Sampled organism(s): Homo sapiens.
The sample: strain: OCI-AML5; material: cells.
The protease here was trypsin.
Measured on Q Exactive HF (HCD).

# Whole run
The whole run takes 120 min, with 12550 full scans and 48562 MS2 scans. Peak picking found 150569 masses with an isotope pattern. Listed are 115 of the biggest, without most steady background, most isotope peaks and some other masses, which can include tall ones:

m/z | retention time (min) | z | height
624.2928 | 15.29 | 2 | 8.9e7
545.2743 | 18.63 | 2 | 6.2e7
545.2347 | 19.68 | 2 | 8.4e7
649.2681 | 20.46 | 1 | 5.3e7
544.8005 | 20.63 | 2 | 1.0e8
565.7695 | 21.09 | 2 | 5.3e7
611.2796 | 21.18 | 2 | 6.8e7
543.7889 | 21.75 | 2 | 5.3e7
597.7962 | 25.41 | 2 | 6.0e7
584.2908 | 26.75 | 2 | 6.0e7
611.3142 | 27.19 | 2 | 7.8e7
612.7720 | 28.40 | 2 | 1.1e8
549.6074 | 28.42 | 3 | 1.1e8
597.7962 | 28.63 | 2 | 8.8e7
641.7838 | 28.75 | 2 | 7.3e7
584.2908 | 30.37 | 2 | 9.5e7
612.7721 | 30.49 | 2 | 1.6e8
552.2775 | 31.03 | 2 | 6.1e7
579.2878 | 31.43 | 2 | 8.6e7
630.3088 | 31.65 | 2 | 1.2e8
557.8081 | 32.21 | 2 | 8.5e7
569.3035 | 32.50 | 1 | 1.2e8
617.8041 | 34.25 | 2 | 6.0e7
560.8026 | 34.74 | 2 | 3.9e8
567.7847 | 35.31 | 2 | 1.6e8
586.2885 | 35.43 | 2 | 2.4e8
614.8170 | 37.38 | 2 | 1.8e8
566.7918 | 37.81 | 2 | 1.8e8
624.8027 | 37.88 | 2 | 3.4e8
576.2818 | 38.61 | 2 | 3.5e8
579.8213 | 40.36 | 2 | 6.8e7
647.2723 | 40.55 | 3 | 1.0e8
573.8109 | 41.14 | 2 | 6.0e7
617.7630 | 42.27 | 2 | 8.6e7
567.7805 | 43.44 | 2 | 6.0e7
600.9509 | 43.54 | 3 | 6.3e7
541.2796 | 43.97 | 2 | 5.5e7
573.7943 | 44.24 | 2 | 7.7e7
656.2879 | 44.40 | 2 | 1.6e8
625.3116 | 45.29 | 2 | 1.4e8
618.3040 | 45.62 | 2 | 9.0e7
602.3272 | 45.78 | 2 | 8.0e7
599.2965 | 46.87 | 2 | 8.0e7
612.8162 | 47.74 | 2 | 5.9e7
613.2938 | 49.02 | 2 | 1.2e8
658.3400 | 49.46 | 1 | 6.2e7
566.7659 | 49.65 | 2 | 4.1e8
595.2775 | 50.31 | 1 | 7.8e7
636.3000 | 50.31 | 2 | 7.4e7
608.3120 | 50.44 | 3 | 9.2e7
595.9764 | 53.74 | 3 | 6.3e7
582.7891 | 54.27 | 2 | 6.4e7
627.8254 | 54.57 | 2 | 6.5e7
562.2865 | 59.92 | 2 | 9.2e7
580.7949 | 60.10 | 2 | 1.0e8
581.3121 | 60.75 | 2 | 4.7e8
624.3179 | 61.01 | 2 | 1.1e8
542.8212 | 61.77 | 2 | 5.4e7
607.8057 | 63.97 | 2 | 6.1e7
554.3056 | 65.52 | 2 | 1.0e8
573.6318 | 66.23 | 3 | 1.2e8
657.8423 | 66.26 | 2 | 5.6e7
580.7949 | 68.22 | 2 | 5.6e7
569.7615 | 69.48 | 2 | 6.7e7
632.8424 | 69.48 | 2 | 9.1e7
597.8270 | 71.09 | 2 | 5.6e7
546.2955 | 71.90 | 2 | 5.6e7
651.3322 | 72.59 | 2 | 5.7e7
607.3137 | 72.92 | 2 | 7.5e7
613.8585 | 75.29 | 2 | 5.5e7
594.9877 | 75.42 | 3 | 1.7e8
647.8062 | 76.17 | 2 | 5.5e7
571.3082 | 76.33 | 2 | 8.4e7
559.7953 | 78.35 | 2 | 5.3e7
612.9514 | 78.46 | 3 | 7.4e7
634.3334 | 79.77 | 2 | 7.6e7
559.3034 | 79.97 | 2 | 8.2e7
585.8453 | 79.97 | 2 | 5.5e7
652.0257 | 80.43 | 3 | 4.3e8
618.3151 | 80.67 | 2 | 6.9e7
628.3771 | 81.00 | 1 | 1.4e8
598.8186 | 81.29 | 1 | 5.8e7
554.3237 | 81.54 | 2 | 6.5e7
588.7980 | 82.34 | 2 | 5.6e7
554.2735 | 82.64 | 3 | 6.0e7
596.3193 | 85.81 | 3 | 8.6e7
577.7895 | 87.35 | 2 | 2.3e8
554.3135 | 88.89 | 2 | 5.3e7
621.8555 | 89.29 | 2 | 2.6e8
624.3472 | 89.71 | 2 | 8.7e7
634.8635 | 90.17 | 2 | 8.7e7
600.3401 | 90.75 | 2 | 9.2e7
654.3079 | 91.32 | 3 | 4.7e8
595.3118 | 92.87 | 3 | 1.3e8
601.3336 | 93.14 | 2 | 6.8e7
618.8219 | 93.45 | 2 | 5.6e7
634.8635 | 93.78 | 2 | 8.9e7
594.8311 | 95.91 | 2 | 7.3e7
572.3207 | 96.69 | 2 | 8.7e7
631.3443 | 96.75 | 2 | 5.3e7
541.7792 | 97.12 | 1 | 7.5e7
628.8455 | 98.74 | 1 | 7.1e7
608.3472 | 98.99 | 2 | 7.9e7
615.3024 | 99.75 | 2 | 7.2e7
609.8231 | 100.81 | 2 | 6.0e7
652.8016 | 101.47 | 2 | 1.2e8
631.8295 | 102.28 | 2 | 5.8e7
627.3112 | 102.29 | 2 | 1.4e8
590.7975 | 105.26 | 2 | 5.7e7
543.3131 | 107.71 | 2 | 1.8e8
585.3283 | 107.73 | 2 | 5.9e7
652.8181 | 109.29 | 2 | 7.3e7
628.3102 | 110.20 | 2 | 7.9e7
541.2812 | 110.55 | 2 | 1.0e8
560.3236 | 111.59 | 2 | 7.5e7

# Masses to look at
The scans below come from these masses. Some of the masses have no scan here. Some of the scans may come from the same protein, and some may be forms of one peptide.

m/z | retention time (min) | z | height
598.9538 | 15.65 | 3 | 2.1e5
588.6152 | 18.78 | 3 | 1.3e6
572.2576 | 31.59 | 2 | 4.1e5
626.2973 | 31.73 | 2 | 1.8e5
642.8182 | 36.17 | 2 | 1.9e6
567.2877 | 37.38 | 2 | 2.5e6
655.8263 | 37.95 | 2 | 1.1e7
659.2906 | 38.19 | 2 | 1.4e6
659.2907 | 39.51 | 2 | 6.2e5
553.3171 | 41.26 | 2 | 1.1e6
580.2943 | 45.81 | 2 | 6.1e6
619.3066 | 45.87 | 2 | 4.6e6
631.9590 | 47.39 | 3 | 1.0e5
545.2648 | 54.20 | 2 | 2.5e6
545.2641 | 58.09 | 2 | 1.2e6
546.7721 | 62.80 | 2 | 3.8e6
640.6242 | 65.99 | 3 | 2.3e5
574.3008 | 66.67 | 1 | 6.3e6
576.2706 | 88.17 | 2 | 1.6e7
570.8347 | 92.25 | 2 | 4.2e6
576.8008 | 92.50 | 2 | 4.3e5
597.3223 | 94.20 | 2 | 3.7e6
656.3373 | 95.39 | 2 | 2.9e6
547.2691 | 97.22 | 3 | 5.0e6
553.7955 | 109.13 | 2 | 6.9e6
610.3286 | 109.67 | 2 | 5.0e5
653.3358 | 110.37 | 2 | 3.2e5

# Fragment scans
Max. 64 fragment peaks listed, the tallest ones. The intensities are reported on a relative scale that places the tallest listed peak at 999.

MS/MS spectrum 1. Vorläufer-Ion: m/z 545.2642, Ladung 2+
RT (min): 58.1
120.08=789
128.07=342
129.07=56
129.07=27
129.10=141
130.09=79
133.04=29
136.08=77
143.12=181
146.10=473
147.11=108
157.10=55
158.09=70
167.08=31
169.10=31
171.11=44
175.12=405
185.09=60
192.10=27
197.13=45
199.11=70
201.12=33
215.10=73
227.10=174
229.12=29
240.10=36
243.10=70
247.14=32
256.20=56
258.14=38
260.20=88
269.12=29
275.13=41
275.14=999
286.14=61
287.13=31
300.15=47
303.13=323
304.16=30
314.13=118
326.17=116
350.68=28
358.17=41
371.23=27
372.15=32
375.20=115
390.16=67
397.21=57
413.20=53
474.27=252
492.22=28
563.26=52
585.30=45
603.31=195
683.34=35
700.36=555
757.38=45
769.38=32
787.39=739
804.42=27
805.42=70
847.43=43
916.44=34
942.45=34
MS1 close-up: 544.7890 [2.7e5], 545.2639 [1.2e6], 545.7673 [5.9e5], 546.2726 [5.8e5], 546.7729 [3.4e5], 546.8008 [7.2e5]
Annotation: 120.08 Imm-F; 143.12 internal-VA-CO; 146.10 a_1+; 157.10 internal-SP-CO; 158.09 y_1-NH3+; 167.08 internal-SP-H2O; 171.11 internal-VA; 175.12 y_1+; 185.09 internal-SP; 199.11 internal-PE-CO; 201.12 internal-EV-CO; 227.10 internal-PE; 229.12 internal-EV; 275.14 a_2+; 287.13 y_2-NH3+; 300.15 internal-EVA; 303.13 b_2+; 304.16 y_2+; 314.13 internal-ESP; 326.17 internal-PEV; 350.68 y_6++; 358.17 y_3-NH3+; 372.15 b_3-H2O+; 375.20 y_3+; 390.16 b_3+; 397.21 internal-PEVA; 413.20 internal-SPEV; 474.27 y_4+; 585.30 y_5-H2O+; 603.31 y_5+; 683.34 y_6-NH3+; 700.36 y_6+; 769.38 y_7-H2O+; 787.39 y_7+; 916.44 y_8+
Top candidate: [+26.0157]-FESPEVAER
Confidence: 85%
From: Heterogeneous nuclear ribonucleoprotein M (HNRNPM, P52272)

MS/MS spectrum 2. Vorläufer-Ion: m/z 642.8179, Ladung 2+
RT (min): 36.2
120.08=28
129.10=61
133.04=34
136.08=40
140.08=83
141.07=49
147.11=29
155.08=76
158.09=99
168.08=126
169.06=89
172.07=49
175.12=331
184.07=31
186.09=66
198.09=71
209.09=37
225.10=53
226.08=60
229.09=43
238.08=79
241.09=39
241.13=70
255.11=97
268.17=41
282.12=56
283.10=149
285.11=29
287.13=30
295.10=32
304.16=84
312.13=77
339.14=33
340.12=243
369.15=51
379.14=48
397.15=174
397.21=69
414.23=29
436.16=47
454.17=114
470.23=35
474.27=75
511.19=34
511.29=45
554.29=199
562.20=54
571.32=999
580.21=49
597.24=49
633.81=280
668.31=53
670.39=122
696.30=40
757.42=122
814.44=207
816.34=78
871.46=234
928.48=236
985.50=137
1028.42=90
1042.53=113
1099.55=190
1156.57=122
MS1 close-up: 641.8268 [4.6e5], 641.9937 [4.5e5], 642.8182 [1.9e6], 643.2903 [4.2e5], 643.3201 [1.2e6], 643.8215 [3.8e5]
Annotation: 155.08 internal-PG; 158.09 a_2+; 168.08 b_2-H2O+; 169.06 b_2-NH3+; 172.07 internal-GGG; 175.12 y_1+; 186.09 b_2+; 225.10 b_3-H2O+; 226.08 b_3-NH3+; 229.09 internal-GGGG; 268.17 internal-PGI; 282.12 b_4-H2O+; 283.10 b_4-NH3+; 287.13 y_2-NH3+; 304.16 y_2+; 339.14 b_5-H2O+; 340.12 b_5-NH3+; 397.15 b_6-NH3+; 397.21 internal-PGIE; 454.17 b_7-NH3+; 474.27 y_4+; 511.19 b_8-NH3+; 554.29 y_5-NH3+; 571.32 y_5+; 597.24 b_9-H2O+; 633.81 precursor-H2O++; 670.39 y_6+; 696.30 b_10-H2O+; 757.42 y_7+; 814.44 y_8+; 871.46 y_9+; 928.48 y_10+; 985.50 y_11+; 1042.53 y_12+; 1099.55 y_13+; 1156.57 y_14+
Top candidate: QGGGGGGGSVPGIER
Confidence: 99%
From: Heterogeneous nuclear ribonucleoprotein M (HNRNPM, P52272)

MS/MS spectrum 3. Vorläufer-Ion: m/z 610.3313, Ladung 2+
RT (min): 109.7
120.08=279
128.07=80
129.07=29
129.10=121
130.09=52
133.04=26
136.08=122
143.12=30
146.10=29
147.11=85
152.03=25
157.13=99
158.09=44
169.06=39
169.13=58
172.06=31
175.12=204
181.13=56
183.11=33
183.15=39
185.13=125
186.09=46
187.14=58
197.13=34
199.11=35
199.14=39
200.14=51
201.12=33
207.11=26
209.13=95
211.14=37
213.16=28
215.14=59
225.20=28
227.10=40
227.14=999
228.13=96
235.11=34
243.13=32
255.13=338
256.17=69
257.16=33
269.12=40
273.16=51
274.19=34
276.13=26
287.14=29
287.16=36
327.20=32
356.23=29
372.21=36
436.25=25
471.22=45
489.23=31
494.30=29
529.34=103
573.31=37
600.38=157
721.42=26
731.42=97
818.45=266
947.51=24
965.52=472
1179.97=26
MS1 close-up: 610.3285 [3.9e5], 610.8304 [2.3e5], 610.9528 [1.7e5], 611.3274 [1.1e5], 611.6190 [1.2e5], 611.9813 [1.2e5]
Annotation: 120.08 Imm-F; 128.07 a_1+; 129.07 internal-AG; 158.09 y_1-NH3+; 175.12 y_1+; 199.14 internal-VV; 207.11 internal-FS-CO; 227.14 a_2+; 228.13 internal-AGV; 235.11 internal-FS; 255.13 b_2+; 256.17 internal-GVV; 257.16 y_2-NH3+; 274.19 y_2+; 327.20 internal-AGVV; 356.23 y_3-NH3+; 471.22 b_4-H2O+; 489.23 b_4+; 529.34 y_5+; 600.38 y_6+; 731.42 y_7+; 818.45 y_8+; 947.51 y_9-H2O+; 965.52 y_9+
Top candidate: [+26.0157]-EVFSMAGVVVR
Confidence: 85%
From: Heterogeneous nuclear ribonucleoprotein M (HNRNPM, P52272)

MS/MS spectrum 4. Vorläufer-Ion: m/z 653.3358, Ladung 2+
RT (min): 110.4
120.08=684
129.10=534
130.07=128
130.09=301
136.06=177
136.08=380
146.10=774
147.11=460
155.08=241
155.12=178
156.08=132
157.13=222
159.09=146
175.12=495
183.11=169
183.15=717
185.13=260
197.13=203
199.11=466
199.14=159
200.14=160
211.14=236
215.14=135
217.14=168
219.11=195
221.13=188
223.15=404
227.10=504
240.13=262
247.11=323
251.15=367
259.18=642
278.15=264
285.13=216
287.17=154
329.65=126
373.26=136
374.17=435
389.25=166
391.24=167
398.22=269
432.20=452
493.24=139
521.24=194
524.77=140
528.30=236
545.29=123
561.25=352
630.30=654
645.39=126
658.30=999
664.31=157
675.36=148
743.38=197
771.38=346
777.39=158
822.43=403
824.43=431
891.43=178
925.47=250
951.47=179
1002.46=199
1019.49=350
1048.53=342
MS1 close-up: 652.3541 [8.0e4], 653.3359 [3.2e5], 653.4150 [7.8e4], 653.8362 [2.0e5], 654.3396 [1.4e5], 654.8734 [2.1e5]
Annotation: 120.08 Imm-F; 129.10 y_1-H2O+; 130.09 y_1-NH3+; 147.11 y_1+; 240.13 b_3-H2O+; 278.15 y_2+; 391.24 y_3+; 524.77 y_8++; 528.30 y_4+; 675.36 y_5+; 822.43 y_6+; 951.47 y_7+; 1048.53 y_8+
Top candidate: GSIPEFFHIMK
Confidence: 99%
From: L-aminoadipate-semialdehyde dehydrogenase-phosphopantetheinyl transferase (AASDHPPT, Q9NRN7)

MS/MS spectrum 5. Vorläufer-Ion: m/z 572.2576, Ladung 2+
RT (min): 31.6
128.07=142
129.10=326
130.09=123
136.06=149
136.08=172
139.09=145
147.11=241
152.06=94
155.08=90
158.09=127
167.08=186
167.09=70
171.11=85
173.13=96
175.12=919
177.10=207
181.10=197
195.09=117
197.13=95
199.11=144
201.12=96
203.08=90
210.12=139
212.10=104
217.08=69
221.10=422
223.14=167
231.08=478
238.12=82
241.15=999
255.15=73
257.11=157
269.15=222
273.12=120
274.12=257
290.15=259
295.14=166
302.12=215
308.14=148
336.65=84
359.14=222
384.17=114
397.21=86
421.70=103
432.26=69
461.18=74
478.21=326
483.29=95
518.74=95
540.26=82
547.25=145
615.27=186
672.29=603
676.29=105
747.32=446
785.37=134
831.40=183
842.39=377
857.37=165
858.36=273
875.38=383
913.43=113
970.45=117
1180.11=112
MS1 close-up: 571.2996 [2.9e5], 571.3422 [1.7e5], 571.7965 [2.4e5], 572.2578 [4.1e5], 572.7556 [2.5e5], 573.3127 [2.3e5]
Annotation: 158.09 y_1-NH3+; 167.08 b_2-CH4SO+; 175.12 y_1+; 203.08 a_2+; 231.08 b_2+; 238.12 b_3-CH4SO+; 273.12 y_2-NH3+; 274.12 a_3+; 290.15 y_2+; 295.14 b_4-CH4SO+; 302.12 b_3+; 308.14 y_5++; 336.65 y_6++; 359.14 b_4+; 421.70 y_8++; 461.18 y_4-NH3+; 478.21 y_4+; 540.26 precursor-CH4SO++; 615.27 y_5+; 672.29 y_6+; 785.37 y_7+; 842.39 y_8+; 913.43 y_9+; 970.45 y_10+
Top candidate: [+26.0157]-M[+15.9949]GAGLGHGMDR
Confidence: 90%
From: Heterogeneous nuclear ribonucleoprotein M (HNRNPM, P52272)

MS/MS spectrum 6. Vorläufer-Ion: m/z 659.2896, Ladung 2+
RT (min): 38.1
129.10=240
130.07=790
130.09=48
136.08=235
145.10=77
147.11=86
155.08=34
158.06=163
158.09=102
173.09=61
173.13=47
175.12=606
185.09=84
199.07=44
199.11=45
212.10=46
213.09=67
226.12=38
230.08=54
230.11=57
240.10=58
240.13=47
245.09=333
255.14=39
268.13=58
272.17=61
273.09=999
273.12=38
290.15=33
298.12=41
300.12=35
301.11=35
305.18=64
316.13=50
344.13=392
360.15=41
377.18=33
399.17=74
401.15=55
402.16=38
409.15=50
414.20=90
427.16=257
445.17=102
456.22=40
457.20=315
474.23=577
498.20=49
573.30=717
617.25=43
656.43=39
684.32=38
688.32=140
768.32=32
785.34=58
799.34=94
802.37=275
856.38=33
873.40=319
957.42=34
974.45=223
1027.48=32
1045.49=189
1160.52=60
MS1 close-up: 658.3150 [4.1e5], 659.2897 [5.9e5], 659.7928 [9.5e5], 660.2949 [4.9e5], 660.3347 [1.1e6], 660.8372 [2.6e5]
Annotation: 130.07 a_1+; 145.10 internal-AT-CO; 155.08 internal-AT-H2O; 158.06 b_1+; 158.09 y_1-NH3+; 173.09 internal-AT; 175.12 y_1+; 185.09 internal-PS; 230.08 internal-ND; 245.09 a_2+; 273.09 b_2+; 273.12 y_2-NH3+; 290.15 y_2+; 300.12 internal-PSD; 301.11 internal-AND; 316.13 a_3+; 344.13 b_3+; 360.15 y_3-NH3+; 377.18 y_3+; 402.16 internal-TAND; 427.16 b_4-H2O+; 445.17 b_4+; 456.22 y_4-H2O+; 457.20 y_4-NH3+; 474.23 y_4+; 498.20 b_5-H2O+; 573.30 y_5+; 688.32 y_6+; 785.34 y_7-NH3+; 802.37 y_7+; 856.38 y_8-NH3+; 873.40 y_8+; 957.42 y_9-NH3+; 974.45 y_9+; 1027.48 y_10-H2O+; 1045.49 y_10+; 1160.52 y_11+
Top candidate: [+26.0157]-MDATANDVPSDR
Confidence: 90%
From: Protein disulfide-isomerase A4 (PDIA4, P13667)

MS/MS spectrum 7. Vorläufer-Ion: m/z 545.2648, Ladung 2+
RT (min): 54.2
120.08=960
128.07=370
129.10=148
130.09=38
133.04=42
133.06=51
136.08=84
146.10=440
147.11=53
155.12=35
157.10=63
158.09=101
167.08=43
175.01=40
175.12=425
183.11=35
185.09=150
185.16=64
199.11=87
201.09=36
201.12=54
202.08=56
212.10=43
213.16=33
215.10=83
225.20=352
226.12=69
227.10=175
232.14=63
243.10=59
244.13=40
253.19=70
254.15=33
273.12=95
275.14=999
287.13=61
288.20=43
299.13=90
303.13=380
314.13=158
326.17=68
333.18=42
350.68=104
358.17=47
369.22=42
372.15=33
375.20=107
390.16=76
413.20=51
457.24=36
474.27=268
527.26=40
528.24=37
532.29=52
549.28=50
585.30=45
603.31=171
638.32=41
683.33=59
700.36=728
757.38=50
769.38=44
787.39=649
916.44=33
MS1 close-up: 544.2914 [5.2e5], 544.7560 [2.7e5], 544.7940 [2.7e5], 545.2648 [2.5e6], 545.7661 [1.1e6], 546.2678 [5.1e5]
Same precursor as scan 1, but 4 min earlier. Recurring here: scan 1's y_1+, y_3+, y_4+, y_5+, y_6+, y_6++, y_7+ and y_8+.
Annotation: 120.08 Imm-F; 146.10 a_1+; 157.10 internal-SP-CO; 158.09 y_1-NH3+; 167.08 internal-SP-H2O; 175.12 y_1+; 185.09 internal-SP; 199.11 internal-PE-CO; 201.09 internal-AE; 227.10 internal-PE; 275.14 a_2+; 287.13 y_2-NH3+; 303.13 b_2+; 314.13 internal-ESP; 326.17 internal-PEV; 350.68 y_6++; 358.17 y_3-NH3+; 372.15 b_3-H2O+; 375.20 y_3+; 390.16 b_3+; 413.20 internal-SPEV; 457.24 y_4-NH3+; 474.27 y_4+; 585.30 y_5-H2O+; 603.31 y_5+; 683.33 y_6-NH3+; 700.36 y_6+; 769.38 y_7-H2O+; 787.39 y_7+; 916.44 y_8+
Top candidate: [+26.0157]-FESPEVAER
Confidence: 85%
From: Heterogeneous nuclear ribonucleoprotein M (HNRNPM, P52272)

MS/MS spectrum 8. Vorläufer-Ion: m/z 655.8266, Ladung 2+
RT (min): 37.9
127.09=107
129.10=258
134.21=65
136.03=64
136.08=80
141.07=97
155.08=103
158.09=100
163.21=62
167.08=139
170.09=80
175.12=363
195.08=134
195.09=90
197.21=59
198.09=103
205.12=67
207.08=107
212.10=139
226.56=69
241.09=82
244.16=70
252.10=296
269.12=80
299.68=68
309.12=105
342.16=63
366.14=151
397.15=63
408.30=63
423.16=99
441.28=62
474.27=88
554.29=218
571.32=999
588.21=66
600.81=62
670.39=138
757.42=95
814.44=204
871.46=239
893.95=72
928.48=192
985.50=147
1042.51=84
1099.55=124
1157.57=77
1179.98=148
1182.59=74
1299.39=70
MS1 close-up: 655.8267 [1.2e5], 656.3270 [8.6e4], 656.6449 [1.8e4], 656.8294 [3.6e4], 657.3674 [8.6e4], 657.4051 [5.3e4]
Annotation: 127.09 a_1+; 155.08 b_1+; 158.09 y_1-NH3+; 175.12 y_1+; 195.08 b_2-NH3+; 212.10 b_2+; 252.10 b_3-NH3+; 269.12 b_3+; 309.12 b_4-NH3+; 366.14 b_5-NH3+; 423.16 b_6-NH3+; 474.27 y_4+; 554.29 y_5-NH3+; 571.32 y_5+; 670.39 y_6+; 757.42 y_7+; 814.44 y_8+; 871.46 y_9+; 928.48 y_10+; 985.50 y_11+; 1099.55 y_13+
Top candidate: [+26.0157]-QGGGGGGGSVPGIER
Confidence: 30%
From: Heterogeneous nuclear ribonucleoprotein M (HNRNPM, P52272), if the peptide is right

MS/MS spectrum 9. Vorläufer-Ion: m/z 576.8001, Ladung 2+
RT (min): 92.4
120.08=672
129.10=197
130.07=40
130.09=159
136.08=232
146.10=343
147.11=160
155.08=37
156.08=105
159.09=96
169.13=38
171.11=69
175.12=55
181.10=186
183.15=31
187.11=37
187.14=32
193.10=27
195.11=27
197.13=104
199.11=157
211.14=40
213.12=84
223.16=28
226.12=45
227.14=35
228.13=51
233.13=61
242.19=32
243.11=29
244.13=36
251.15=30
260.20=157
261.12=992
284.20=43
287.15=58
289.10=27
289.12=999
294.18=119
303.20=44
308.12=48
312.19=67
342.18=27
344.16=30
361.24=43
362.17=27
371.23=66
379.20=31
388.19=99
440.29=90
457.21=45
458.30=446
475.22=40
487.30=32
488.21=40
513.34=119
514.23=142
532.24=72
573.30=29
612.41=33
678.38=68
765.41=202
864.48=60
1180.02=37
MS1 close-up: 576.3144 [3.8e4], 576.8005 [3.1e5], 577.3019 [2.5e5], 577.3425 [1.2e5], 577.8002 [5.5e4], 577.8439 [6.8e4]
Annotation: 120.08 Imm-F; 129.10 y_1-H2O+; 130.09 y_1-NH3+; 136.08 Imm-Y; 146.10 a_1+; 147.11 y_1+; 171.11 internal-PT-CO; 181.10 internal-PT-H2O; 187.11 internal-VS; 199.11 internal-PT; 226.12 internal-VSG-H2O; 242.19 y_2-H2O+; 244.13 internal-VSG; 260.20 y_2+; 261.12 a_2+; 289.12 b_2+; 294.18 internal-PTI-H2O; 308.12 internal-SGY; 312.19 internal-PTI; 344.16 internal-YPT-H2O; 361.24 y_3+; 362.17 internal-YPT; 388.19 b_3+; 440.29 y_4-H2O+; 457.21 b_4-H2O+; 458.30 y_4+; 475.22 b_4+; 514.23 b_5-H2O+; 532.24 b_5+; 678.38 y_6+; 765.41 y_7+; 864.48 y_8+
Top candidate: [+26.0157]-FDVSGYPTIK
Confidence: 45%
Alternatives: [+26.0157]-FDVSGYPTLK, 45%
From: Protein disulfide-isomerase A4 (PDIA4, P13667)

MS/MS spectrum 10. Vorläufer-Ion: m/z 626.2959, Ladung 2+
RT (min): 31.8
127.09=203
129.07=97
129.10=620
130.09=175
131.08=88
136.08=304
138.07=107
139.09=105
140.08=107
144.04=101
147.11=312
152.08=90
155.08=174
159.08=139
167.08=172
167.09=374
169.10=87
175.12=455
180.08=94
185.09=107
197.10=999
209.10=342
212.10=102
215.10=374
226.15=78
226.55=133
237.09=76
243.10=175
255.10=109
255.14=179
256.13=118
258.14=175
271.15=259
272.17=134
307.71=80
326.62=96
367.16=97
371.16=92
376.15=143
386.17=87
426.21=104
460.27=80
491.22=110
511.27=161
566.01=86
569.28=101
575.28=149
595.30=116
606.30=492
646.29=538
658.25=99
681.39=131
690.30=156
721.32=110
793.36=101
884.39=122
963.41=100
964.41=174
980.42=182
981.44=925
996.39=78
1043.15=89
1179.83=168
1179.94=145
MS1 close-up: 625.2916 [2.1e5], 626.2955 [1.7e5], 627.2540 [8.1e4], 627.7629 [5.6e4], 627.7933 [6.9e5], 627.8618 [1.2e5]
Annotation: 136.08 Imm-Y; 175.12 y_1+; 255.14 y_2-NH3+; 271.15 b_2+; 272.17 y_2+; 376.15 internal-PYD; 426.21 y_4-NH3+; 491.22 y_8++; 569.28 y_9++; 606.30 y_5+; 646.29 b_5+; 721.32 y_6+; 884.39 y_7+; 964.41 y_8-NH3+; 980.42 b_8+; 981.44 y_8+
Top candidate: [+57.0215]-GRPYDYNGPR
Confidence: 85%
From: Protein disulfide-isomerase A4 (PDIA4, P13667)

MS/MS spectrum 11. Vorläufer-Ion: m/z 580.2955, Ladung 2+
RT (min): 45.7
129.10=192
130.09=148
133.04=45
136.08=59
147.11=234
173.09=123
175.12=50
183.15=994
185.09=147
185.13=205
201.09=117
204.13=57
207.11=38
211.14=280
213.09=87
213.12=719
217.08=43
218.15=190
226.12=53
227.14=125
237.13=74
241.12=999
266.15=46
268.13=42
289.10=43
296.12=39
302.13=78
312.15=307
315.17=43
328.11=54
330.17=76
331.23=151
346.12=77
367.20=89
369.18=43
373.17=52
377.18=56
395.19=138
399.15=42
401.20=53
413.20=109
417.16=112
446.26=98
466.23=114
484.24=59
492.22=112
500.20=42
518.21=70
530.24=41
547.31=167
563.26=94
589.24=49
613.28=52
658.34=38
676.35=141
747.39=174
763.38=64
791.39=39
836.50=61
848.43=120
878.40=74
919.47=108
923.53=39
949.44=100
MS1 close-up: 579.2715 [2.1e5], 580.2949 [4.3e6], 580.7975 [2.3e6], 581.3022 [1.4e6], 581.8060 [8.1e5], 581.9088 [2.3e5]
Annotation: 129.10 y_1-H2O+; 130.09 y_1-NH3+; 147.11 y_1+; 173.09 internal-AT; 185.13 internal-LA; 201.09 internal-AE; 213.12 a_2+; 217.08 internal-TD; 218.15 y_2+; 241.12 b_2+; 302.13 internal-TAE; 312.15 b_3+; 328.11 internal-ETD-H2O; 330.17 y_6-NH3++; 331.23 y_3+; 346.12 internal-ETD; 373.17 internal-ATAE; 395.19 b_4-H2O+; 401.20 internal-TDLA; 413.20 b_4+; 417.16 internal-AETD; 446.26 y_4+; 466.23 b_5-H2O+; 484.24 b_5+; 547.31 y_5+; 613.28 b_6+; 658.34 y_6-H2O+; 676.35 y_6+; 747.39 y_7+; 848.43 y_8+; 919.47 y_9+
Top candidate: [+26.0157]-VDATAETDLAK
Confidence: 90%
From: Protein disulfide-isomerase A4 (PDIA4, P13667)

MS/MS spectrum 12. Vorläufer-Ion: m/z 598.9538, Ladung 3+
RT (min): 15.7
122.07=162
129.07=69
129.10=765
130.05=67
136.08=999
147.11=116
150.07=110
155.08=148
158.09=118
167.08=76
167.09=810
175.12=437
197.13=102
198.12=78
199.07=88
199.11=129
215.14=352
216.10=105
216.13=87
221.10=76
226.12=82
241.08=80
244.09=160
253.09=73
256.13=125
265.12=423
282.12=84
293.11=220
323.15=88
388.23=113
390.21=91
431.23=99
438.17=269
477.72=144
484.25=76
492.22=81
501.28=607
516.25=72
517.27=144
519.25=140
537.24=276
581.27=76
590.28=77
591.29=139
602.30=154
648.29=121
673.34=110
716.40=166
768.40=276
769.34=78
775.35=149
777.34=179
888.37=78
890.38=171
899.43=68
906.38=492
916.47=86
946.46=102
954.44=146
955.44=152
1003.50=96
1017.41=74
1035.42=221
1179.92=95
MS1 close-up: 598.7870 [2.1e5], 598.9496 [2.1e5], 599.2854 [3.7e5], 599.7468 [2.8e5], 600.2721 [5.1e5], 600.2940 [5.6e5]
Annotation: 158.09 y_1-NH3+; 167.09 a_1+; 175.12 y_1+; 323.15 b_2+; 438.17 b_3+; 484.25 y_4-NH3+; 501.28 y_4+; 537.24 b_4+; 581.27 y_10++; 716.40 y_6+; 946.46 y_8+
Top candidate: [+57.0215]-HQDVPSQDDSKPTQR
Confidence: 30%
Alternatives: H[+57.0215]QDVPSQDDSKPTQR, 10%
From: L-aminoadipate-semialdehyde dehydrogenase-phosphopantetheinyl transferase (AASDHPPT, Q9NRN7), if the peptide is right

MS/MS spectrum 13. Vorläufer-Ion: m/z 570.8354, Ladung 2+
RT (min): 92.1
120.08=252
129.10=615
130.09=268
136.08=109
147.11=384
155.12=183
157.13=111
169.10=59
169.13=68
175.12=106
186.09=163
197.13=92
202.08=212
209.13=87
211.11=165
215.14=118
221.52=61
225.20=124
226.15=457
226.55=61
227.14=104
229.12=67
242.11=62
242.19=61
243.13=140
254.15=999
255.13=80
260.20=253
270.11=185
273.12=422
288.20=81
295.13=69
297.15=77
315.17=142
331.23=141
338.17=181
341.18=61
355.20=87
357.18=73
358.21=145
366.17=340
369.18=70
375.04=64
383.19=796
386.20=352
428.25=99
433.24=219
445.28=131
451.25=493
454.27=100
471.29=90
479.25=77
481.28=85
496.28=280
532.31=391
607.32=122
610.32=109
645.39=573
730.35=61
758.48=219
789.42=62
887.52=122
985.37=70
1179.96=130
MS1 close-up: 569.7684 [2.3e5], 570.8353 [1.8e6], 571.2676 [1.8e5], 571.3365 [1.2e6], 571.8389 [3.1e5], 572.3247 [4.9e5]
Annotation: 129.10 y_1-H2O+; 130.09 y_1-NH3+; 147.11 y_1+; 186.09 internal-NA; 202.08 internal-SN; 215.14 internal-EI-CO; 226.15 a_2+; 242.19 y_2-H2O+; 243.13 internal-EI; 254.15 b_2+; 260.20 y_2+; 273.12 internal-SNA; 297.15 internal-LSN-H2O; 315.17 internal-LSN; 331.23 y_3+; 355.20 a_3+; 357.18 internal-NEI; 366.17 b_3-NH3+; 383.19 b_3+; 386.20 internal-LSNA; 428.25 y_4-NH3+; 445.28 y_4+; 479.25 b_4-NH3+; 496.28 b_4+; 532.31 y_5+; 645.39 y_6+; 758.48 y_7+; 887.52 y_8+
Top candidate: [+26.0157]-INEILSNALK
Confidence: 90%
From: Heterogeneous nuclear ribonucleoprotein M (HNRNPM, P52272)

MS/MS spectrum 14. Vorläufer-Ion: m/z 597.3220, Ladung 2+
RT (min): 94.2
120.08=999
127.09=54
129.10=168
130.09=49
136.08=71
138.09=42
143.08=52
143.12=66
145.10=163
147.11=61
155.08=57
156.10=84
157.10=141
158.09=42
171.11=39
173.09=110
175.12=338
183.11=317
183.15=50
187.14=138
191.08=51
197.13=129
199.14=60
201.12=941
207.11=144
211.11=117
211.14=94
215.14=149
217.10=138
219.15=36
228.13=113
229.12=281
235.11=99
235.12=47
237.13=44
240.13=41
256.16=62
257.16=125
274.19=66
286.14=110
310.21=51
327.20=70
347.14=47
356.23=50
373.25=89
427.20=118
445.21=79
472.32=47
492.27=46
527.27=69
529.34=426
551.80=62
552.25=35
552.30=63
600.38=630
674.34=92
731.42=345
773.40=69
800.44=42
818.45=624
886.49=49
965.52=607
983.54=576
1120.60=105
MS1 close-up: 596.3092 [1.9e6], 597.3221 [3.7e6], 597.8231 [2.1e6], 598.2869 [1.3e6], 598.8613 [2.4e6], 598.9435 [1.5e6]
Relative to scan 3, the neutral mass is about 26.02 Da lighter. The peaks in common include scan 3's y_1+, y_2+, y_5+, y_6+, y_7+, y_8+ and y_9+. Moved by the same mass: that scan's b_2+ to 229.12.
Annotation: 120.08 Imm-F; 129.10 internal-GV-CO; 157.10 internal-GV; 158.09 y_1-NH3+; 175.12 y_1+; 199.14 internal-VV; 201.12 a_2+; 207.11 internal-FS-CO; 211.11 b_2-H2O+; 217.10 internal-FS-H2O; 228.13 internal-AGV; 229.12 b_2+; 235.11 internal-FS; 256.16 internal-GVV; 257.16 y_2-NH3+; 274.19 y_2+; 327.20 internal-AGVV; 347.14 internal-SMAG; 356.23 y_3-NH3+; 373.25 y_3+; 445.21 b_4-H2O+; 472.32 y_4+; 529.34 y_5+; 600.38 y_6+; 731.42 y_7+; 800.44 y_8-H2O+; 818.45 y_8+; 965.52 y_9+
Top candidate: EVFSMAGVVVR
Confidence: 99%
From: Heterogeneous nuclear ribonucleoprotein M (HNRNPM, P52272)

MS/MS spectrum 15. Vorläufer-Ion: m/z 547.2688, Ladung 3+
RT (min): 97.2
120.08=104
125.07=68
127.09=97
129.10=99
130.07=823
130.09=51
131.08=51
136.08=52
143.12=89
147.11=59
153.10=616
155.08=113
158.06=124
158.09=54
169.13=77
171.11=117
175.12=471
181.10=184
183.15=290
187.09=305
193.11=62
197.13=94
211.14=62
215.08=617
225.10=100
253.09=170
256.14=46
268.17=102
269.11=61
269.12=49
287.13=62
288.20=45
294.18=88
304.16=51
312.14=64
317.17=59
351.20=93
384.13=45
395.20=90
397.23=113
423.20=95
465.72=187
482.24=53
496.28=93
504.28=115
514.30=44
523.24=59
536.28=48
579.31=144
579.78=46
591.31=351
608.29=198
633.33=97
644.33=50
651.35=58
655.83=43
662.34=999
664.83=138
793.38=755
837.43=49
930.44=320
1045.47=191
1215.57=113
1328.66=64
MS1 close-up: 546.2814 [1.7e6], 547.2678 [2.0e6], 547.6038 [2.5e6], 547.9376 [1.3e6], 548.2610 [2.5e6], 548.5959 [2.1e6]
Annotation: 127.09 internal-GP-CO; 130.07 a_1+; 143.12 internal-LG-CO; 155.08 internal-GP; 158.06 b_1+; 158.09 y_1-NH3+; 171.11 internal-LG; 175.12 y_1+; 183.15 internal-PL-CO; 187.09 a_2+; 211.14 internal-PL; 215.08 b_2+; 225.10 internal-DH-CO; 253.09 internal-DH; 268.17 internal-GPL; 269.11 internal-HM; 287.13 y_2-NH3+; 304.16 y_2+; 312.14 b_3+; 384.13 internal-DHM; 423.20 internal-GLDH; 465.72 y_8++; 482.24 b_5+; 496.28 internal-PLGLD; 504.28 y_4+; 523.24 y_9++; 579.78 y_10++; 591.31 y_5+; 608.29 y_11++; 633.33 internal-PLGLDH; 644.33 y_6-H2O+; 655.83 y_12-H2O++; 662.34 y_6+; 664.83 y_12++; 793.38 y_7+; 930.44 y_8+; 1045.47 y_9+; 1215.57 y_11+; 1328.66 y_12+
Top candidate: [+26.0157]-MGPLGLDHMASSIER
Confidence: 90%
From: Heterogeneous nuclear ribonucleoprotein M (HNRNPM, P52272)

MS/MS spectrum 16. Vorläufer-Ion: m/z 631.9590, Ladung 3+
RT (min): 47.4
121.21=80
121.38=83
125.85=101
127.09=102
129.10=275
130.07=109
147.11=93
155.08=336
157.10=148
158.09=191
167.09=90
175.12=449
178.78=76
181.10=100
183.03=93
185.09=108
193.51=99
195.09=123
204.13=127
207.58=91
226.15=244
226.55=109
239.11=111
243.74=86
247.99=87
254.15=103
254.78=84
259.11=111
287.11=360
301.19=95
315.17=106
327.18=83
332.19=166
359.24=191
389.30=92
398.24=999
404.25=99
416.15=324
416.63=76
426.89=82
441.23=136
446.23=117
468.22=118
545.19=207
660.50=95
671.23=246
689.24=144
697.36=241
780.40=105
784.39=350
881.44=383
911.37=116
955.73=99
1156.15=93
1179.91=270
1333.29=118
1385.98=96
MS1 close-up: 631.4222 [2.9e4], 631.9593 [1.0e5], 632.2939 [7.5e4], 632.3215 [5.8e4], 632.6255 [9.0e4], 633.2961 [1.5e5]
Annotation: 127.09 internal-PG-CO; 129.10 y_1-H2O+; 130.07 a_1+; 147.11 y_1+; 155.08 internal-PG; 157.10 internal-GV; 185.09 internal-PS; 226.15 y_2-H2O+; 254.15 internal-PGV; 259.11 a_2+; 287.11 b_2+; 301.19 y_3+; 398.24 y_4+; 416.15 b_3+; 441.23 y_10++; 545.19 b_4+; 671.23 b_6-H2O+; 689.24 b_6+; 697.36 y_8+; 784.39 y_9+; 881.44 y_10+
Top candidate: [+26.0157]-MEEESGAPGVPSGNGAPGPK
Confidence: 90%
From: Heterogeneous nuclear ribonucleoprotein M (HNRNPM, P52272)

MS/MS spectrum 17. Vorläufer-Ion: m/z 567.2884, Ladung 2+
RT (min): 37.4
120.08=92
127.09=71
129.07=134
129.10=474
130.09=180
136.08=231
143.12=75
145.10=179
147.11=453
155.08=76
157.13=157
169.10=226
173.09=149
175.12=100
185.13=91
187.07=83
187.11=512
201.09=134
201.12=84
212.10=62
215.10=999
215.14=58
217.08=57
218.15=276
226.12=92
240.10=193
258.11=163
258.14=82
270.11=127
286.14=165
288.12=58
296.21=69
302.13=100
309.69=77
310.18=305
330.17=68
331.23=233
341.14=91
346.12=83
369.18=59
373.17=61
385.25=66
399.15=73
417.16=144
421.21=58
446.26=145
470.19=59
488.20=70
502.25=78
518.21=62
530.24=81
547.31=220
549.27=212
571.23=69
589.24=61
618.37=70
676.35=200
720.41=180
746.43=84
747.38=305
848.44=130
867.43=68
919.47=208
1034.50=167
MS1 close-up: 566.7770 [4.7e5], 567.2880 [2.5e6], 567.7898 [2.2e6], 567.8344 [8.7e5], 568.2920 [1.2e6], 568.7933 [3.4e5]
Relative to scan 11, this peptide measures about 26.01 Da lighter. Shared peaks include scan 11's y_2+, y_3+, y_4+, y_5+, y_6+, y_7+, y_8+ and y_9+. Shifted by that mass: that scan's b_2+ to 215.10, b_3+ to 286.14.
Annotation: 129.10 y_1-H2O+; 130.09 y_1-NH3+; 145.10 internal-AT-CO; 147.11 y_1+; 155.08 internal-AT-H2O; 157.13 internal-LA-CO; 173.09 internal-AT; 185.13 internal-LA; 187.07 internal-DA; 187.11 a_2+; 201.09 internal-AE; 201.12 y_2-NH3+; 215.10 b_2+; 217.08 internal-TD; 218.15 y_2+; 258.14 a_3+; 270.11 internal-DAT-H2O; 286.14 b_3+; 288.12 internal-DAT; 302.13 internal-TAE; 330.17 y_6-NH3++; 331.23 y_3+; 346.12 internal-ETD; 369.18 b_4-H2O+; 373.17 internal-ATAE; 417.16 internal-AETD; 446.26 y_4+; 547.31 y_5+; 676.35 y_6+; 747.38 y_7+; 848.44 y_8+; 919.47 y_9+; 1034.50 y_10+
Top candidate: VDATAETDLAK
Confidence: 99%
From: Protein disulfide-isomerase A4 (PDIA4, P13667)

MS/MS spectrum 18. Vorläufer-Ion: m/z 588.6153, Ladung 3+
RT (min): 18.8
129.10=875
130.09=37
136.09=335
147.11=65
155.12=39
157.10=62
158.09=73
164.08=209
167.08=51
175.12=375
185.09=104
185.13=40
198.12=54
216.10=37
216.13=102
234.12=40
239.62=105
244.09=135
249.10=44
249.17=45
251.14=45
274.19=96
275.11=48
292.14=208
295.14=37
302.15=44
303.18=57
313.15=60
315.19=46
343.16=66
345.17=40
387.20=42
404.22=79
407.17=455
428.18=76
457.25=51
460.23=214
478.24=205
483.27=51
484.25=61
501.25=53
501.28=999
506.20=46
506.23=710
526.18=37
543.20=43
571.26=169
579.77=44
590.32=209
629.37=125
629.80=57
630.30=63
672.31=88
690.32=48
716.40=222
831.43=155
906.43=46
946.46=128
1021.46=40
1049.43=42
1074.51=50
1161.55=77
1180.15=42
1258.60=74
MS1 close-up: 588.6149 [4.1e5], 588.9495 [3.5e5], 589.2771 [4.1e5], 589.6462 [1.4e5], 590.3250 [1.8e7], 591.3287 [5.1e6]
Annotation: 136.09 a_1+; 157.10 internal-PS-CO; 158.09 y_1-NH3+; 164.08 b_1+; 167.08 internal-PS-H2O; 175.12 y_1+; 185.09 internal-PS; 198.12 internal-SK-H2O; 216.10 internal-SQ; 216.13 internal-SK; 244.09 internal-QD; 251.14 y_4++; 275.11 b_2-NH3+; 292.14 b_2+; 295.14 internal-PSQ-H2O; 302.15 b_5++; 303.18 y_2+; 313.15 internal-PSQ; 315.19 y_5++; 343.16 internal-QDV; 387.20 y_3-NH3+; 404.22 y_3+; 407.17 b_3+; 428.18 internal-PSQD; 478.24 a_4+; 483.27 y_4-H2O+; 484.25 y_4-NH3+; 501.28 y_4+; 506.23 b_4+; 543.20 internal-PSQDD; 629.37 y_5+; 629.80 y_11++; 630.30 y_11++ iso1; 672.31 b_6-H2O+; 690.32 b_6+; 716.40 y_6+; 831.43 y_7+; 946.46 y_8+; 1074.51 y_9+; 1161.55 y_10+; 1258.60 y_11+
Top candidate: [+26.0157]-HQDVPSQDDSKPTQR
Confidence: 90%
From: L-aminoadipate-semialdehyde dehydrogenase-phosphopantetheinyl transferase (AASDHPPT, Q9NRN7)

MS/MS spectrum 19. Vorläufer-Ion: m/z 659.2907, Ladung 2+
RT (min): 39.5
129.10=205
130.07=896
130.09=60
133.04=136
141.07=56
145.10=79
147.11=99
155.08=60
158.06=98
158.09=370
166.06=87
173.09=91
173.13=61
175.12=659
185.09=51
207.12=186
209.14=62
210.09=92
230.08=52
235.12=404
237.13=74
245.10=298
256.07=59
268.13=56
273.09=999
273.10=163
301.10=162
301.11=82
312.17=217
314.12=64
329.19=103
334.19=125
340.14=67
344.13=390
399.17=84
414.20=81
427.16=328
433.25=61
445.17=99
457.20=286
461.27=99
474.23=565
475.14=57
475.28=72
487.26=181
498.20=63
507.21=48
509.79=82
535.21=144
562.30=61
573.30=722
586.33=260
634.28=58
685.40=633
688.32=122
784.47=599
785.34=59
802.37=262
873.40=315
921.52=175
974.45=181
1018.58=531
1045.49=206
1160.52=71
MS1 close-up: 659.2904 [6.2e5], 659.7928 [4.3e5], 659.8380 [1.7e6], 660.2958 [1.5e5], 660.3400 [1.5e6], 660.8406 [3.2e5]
Same precursor as scan 6. Shared peaks include that scan's y_4+, y_5+, y_6+, y_7+, y_8+, y_9+, y_10+ and y_11+.
Annotation: 130.07 a_1+; 145.10 internal-AT-CO; 155.08 internal-AT-H2O; 158.06 b_1+; 158.09 y_1-NH3+; 173.09 internal-AT; 175.12 y_1+; 185.09 internal-PS; 230.08 internal-ND; 245.10 a_2+; 273.09 b_2+; 301.11 internal-AND; 344.13 b_3+; 427.16 b_4-H2O+; 445.17 b_4+; 457.20 y_4-NH3+; 474.23 y_4+; 498.20 b_5-H2O+; 573.30 y_5+; 688.32 y_6+; 785.34 y_7-NH3+; 802.37 y_7+; 873.40 y_8+; 974.45 y_9+; 1045.49 y_10+; 1160.52 y_11+
Top candidate: [+26.0157]-MDATANDVPSDR
Confidence: 90%
From: Protein disulfide-isomerase A4 (PDIA4, P13667)

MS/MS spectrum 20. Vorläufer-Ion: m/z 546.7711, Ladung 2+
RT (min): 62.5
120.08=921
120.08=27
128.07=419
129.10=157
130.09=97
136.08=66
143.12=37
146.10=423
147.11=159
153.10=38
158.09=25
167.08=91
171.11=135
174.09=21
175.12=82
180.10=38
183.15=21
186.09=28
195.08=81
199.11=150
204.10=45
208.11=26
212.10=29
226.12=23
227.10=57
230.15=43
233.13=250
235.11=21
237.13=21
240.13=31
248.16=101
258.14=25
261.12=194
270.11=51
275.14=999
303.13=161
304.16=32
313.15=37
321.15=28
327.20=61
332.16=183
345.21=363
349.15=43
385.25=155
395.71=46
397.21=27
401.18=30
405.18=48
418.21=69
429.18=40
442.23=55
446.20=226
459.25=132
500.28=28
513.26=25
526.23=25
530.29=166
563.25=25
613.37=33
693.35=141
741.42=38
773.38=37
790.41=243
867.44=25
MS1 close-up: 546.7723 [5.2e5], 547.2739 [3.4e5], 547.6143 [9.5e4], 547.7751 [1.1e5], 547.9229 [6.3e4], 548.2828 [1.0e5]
Annotation: 120.08 Imm-F; 129.10 y_1-H2O+; 130.09 y_1-NH3+; 136.08 Imm-Y; 146.10 a_1+; 147.11 y_1+; 158.09 internal-AN-CO; 171.11 internal-PT-CO; 174.09 b_1+; 186.09 internal-AN; 199.11 internal-PT; 212.10 internal-NP; 227.10 internal-EP; 230.15 y_2-H2O+; 233.13 internal-PY-CO; 235.11 internal-YA; 248.16 y_2+; 261.12 internal-PY; 275.14 a_2+; 303.13 b_2+; 313.15 internal-NPT; 327.20 y_3-H2O+; 332.16 internal-PYA; 345.21 y_3+; 349.15 internal-YAN; 395.71 y_7++; 442.23 y_4-NH3+; 446.20 internal-PYAN; 459.25 y_4+; 513.26 y_5-NH3+; 530.29 y_5+; 563.25 b_4+; 693.35 y_6+; 773.38 y_7-NH3+; 790.41 y_7+
Top candidate: [+26.0157]-FEPYANPTK
Confidence: 90%
From: Heterogeneous nuclear ribonucleoprotein M (HNRNPM, P52272)

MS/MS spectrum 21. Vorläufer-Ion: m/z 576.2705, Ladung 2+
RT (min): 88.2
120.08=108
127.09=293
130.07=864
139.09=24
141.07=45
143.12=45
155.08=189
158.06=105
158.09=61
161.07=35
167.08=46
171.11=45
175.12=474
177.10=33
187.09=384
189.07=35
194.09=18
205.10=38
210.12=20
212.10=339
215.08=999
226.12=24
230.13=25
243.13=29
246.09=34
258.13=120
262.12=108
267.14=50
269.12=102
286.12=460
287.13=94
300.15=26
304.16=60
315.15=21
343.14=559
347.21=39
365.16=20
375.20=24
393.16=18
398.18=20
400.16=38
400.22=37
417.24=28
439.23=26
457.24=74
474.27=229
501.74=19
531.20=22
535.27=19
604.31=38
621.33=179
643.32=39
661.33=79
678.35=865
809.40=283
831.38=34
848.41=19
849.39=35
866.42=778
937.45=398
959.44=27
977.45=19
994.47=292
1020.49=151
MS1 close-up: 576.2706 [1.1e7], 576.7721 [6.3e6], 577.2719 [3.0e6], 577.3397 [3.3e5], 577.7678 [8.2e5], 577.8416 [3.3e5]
Annotation: 120.08 Imm-F; 130.07 a_1+; 143.12 internal-GL-CO; 158.06 b_1+; 158.09 y_1-NH3+; 161.07 internal-GM-CO; 171.11 internal-GL; 175.12 y_1+; 177.10 internal-GF-CO; 187.09 a_2+; 189.07 internal-GM; 205.10 internal-GF; 215.08 b_2+; 243.13 internal-LE; 246.09 internal-GMG; 258.13 a_3+; 262.12 internal-GFG; 286.12 b_3+; 287.13 y_2-NH3+; 300.15 internal-GLE; 304.16 y_2+; 315.15 a_4+; 343.14 b_4+; 375.20 internal-GFGL; 393.16 internal-GMGF; 400.22 y_3-NH3+; 417.24 y_3+; 457.24 y_4-NH3+; 474.27 y_4+; 531.20 b_6+; 604.31 y_5-NH3+; 621.33 y_5+; 661.33 y_6-NH3+; 678.35 y_6+; 809.40 y_7+; 848.41 y_8-H2O+; 849.39 y_8-NH3+; 866.42 y_8+; 937.45 y_9+; 977.45 y_10-NH3+; 994.47 y_10+
Top candidate: [+26.0157]-MGAGMGFGLER
Confidence: 90%
From: Heterogeneous nuclear ribonucleoprotein M (HNRNPM, P52272)

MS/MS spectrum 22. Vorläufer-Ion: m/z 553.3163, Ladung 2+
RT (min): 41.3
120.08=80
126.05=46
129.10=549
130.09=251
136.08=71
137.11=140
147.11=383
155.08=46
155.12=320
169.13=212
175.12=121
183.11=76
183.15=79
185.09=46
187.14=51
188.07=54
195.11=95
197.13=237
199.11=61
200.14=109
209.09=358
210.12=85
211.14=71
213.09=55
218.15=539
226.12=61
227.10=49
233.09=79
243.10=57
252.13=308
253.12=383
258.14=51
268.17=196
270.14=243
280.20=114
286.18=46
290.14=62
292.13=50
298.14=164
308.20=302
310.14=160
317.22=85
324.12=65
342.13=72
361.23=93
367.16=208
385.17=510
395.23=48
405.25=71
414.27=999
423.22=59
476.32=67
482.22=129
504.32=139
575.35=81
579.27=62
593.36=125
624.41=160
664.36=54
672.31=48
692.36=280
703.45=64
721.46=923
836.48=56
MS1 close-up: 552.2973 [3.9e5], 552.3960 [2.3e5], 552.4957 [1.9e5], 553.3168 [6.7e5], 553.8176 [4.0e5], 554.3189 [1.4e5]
Annotation: 129.10 y_1-H2O+; 130.09 y_1-NH3+; 147.11 y_1+; 169.13 internal-PV-CO; 183.15 internal-PI-CO; 185.09 internal-DP-CO; 195.11 internal-PP; 197.13 internal-PV; 200.14 y_2-H2O+; 211.14 internal-PI; 213.09 internal-DP; 218.15 y_2+; 252.13 b_2-H2O+; 253.12 b_2-NH3+; 268.17 internal-PVA; 270.14 b_2+; 290.14 b_5++; 308.20 internal-PPI; 310.14 internal-DPP; 317.22 y_3+; 361.23 y_7++; 367.16 b_3-H2O+; 385.17 b_3+; 405.25 internal-PPIP; 414.27 y_4+; 423.22 internal-DPPI; 482.22 b_4+; 504.32 internal-PPIPV; 575.35 internal-PPIPVA; 579.27 b_5+; 624.41 y_6+; 664.36 a_6+; 692.36 b_6+; 721.46 y_7+; 836.48 y_8+
Top candidate: [+26.0157]-DKDPPIPVAK
Confidence: 90%
From: Protein disulfide-isomerase A4 (PDIA4, P13667)

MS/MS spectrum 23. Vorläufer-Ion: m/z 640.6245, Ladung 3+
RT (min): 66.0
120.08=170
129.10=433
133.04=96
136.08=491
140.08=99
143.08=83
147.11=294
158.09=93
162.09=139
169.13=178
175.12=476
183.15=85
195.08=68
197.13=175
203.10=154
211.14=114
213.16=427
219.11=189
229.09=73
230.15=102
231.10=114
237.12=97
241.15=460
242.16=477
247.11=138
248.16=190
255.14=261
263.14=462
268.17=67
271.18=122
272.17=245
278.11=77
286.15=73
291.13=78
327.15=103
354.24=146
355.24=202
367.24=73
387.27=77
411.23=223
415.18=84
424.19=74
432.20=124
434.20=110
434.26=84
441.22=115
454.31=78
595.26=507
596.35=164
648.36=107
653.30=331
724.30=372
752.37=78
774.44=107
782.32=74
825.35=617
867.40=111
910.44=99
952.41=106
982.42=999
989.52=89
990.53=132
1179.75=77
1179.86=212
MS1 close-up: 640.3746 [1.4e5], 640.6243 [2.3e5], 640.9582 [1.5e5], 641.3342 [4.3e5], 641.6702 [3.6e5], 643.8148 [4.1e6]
Annotation: 133.04 Imm-C(cam); 136.08 Imm-Y; 143.08 a_2+; 158.09 y_1-NH3+; 175.12 y_1+; 203.10 internal-TE-CO; 231.10 internal-TE; 255.14 y_2-NH3+; 272.17 y_2+; 327.15 b_6++; 415.18 y_3-NH3+; 424.19 b_4-NH3+; 432.20 y_3+; 434.20 b_8++; 441.22 b_4+; 595.26 y_4+; 653.30 b_6+; 724.30 y_5+; 752.37 b_7+; 825.35 y_6+; 867.40 b_8+; 982.42 b_9+
Top candidate: [+26.0157]-SGNRPDVDDITEYC[+57.0215]PR
Confidence: 85%
From: Receptor-interacting serine/threonine-protein kinase 1 (RIPK1, Q13546)

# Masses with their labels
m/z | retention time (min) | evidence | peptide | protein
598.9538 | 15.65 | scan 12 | [+57.0215]-HQDVPSQDDSKPTQR (only a guess) | AASDHPPT, if the peptide is right
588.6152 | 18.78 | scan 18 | [+26.0157]-HQDVPSQDDSKPTQR | AASDHPPT
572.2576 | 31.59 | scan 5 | [+26.0157]-M[+15.9949]GAGLGHGMDR | HNRNPM
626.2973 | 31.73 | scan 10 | [+57.0215]-GRPYDYNGPR | PDIA4
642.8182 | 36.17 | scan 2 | QGGGGGGGSVPGIER | HNRNPM
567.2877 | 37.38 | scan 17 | VDATAETDLAK | PDIA4
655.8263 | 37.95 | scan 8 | [+26.0157]-QGGGGGGGSVPGIER (only a guess) | HNRNPM, if the peptide is right
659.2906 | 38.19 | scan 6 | [+26.0157]-MDATANDVPSDR | PDIA4
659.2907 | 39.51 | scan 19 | [+26.0157]-MDATANDVPSDR | PDIA4
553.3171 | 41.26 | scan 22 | [+26.0157]-DKDPPIPVAK | PDIA4
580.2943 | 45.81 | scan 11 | [+26.0157]-VDATAETDLAK | PDIA4
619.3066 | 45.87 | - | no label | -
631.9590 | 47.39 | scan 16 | [+26.0157]-MEEESGAPGVPSGNGAPGPK | HNRNPM
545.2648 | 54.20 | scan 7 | [+26.0157]-FESPEVAER | HNRNPM
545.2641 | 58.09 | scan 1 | [+26.0157]-FESPEVAER | HNRNPM
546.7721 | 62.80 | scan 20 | [+26.0157]-FEPYANPTK | HNRNPM
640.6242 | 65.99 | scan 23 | [+26.0157]-SGNRPDVDDITEYC[+57.0215]PR | RIPK1
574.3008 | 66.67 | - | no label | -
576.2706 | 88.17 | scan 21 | [+26.0157]-MGAGMGFGLER | HNRNPM
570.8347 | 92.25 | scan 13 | [+26.0157]-INEILSNALK | HNRNPM
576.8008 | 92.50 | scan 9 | [+26.0157]-FDVSGYPTIK (I or L uncertain) | PDIA4
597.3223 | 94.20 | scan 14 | EVFSMAGVVVR | HNRNPM
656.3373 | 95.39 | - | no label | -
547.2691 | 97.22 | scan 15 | [+26.0157]-MGPLGLDHMASSIER | HNRNPM
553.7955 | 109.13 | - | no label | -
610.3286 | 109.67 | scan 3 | [+26.0157]-EVFSMAGVVVR | HNRNPM
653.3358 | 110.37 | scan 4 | GSIPEFFHIMK | AASDHPPT

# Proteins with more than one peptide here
- Scans 1, 2, 3, 5, 7, 13, 14, 15, 16, 20 and 21: 9 peptides of Heterogeneous nuclear ribonucleoprotein M (HNRNPM, P52272). These scans cover residues 18-37, 61-69, 222-232, 372-381, 389-403, 419-429, 457-471, 486-496 and 699-707 of its 730 residues. Scan 8 may belong here too.
- Scans 4 and 18: 2 peptides of L-aminoadipate-semialdehyde dehydrogenase-phosphopantetheinyl transferase (AASDHPPT, Q9NRN7). These scans cover residues 139-149 and 253-267 of its 309 residues. Scan 12 may belong here too.
- Scans 6, 9, 10, 11, 17, 19 and 22: 5 peptides of Protein disulfide-isomerase A4 (PDIA4, P13667). These scans cover residues 110-119, 132-141, 235-245, 261-270 and 583-594 of its 645 residues.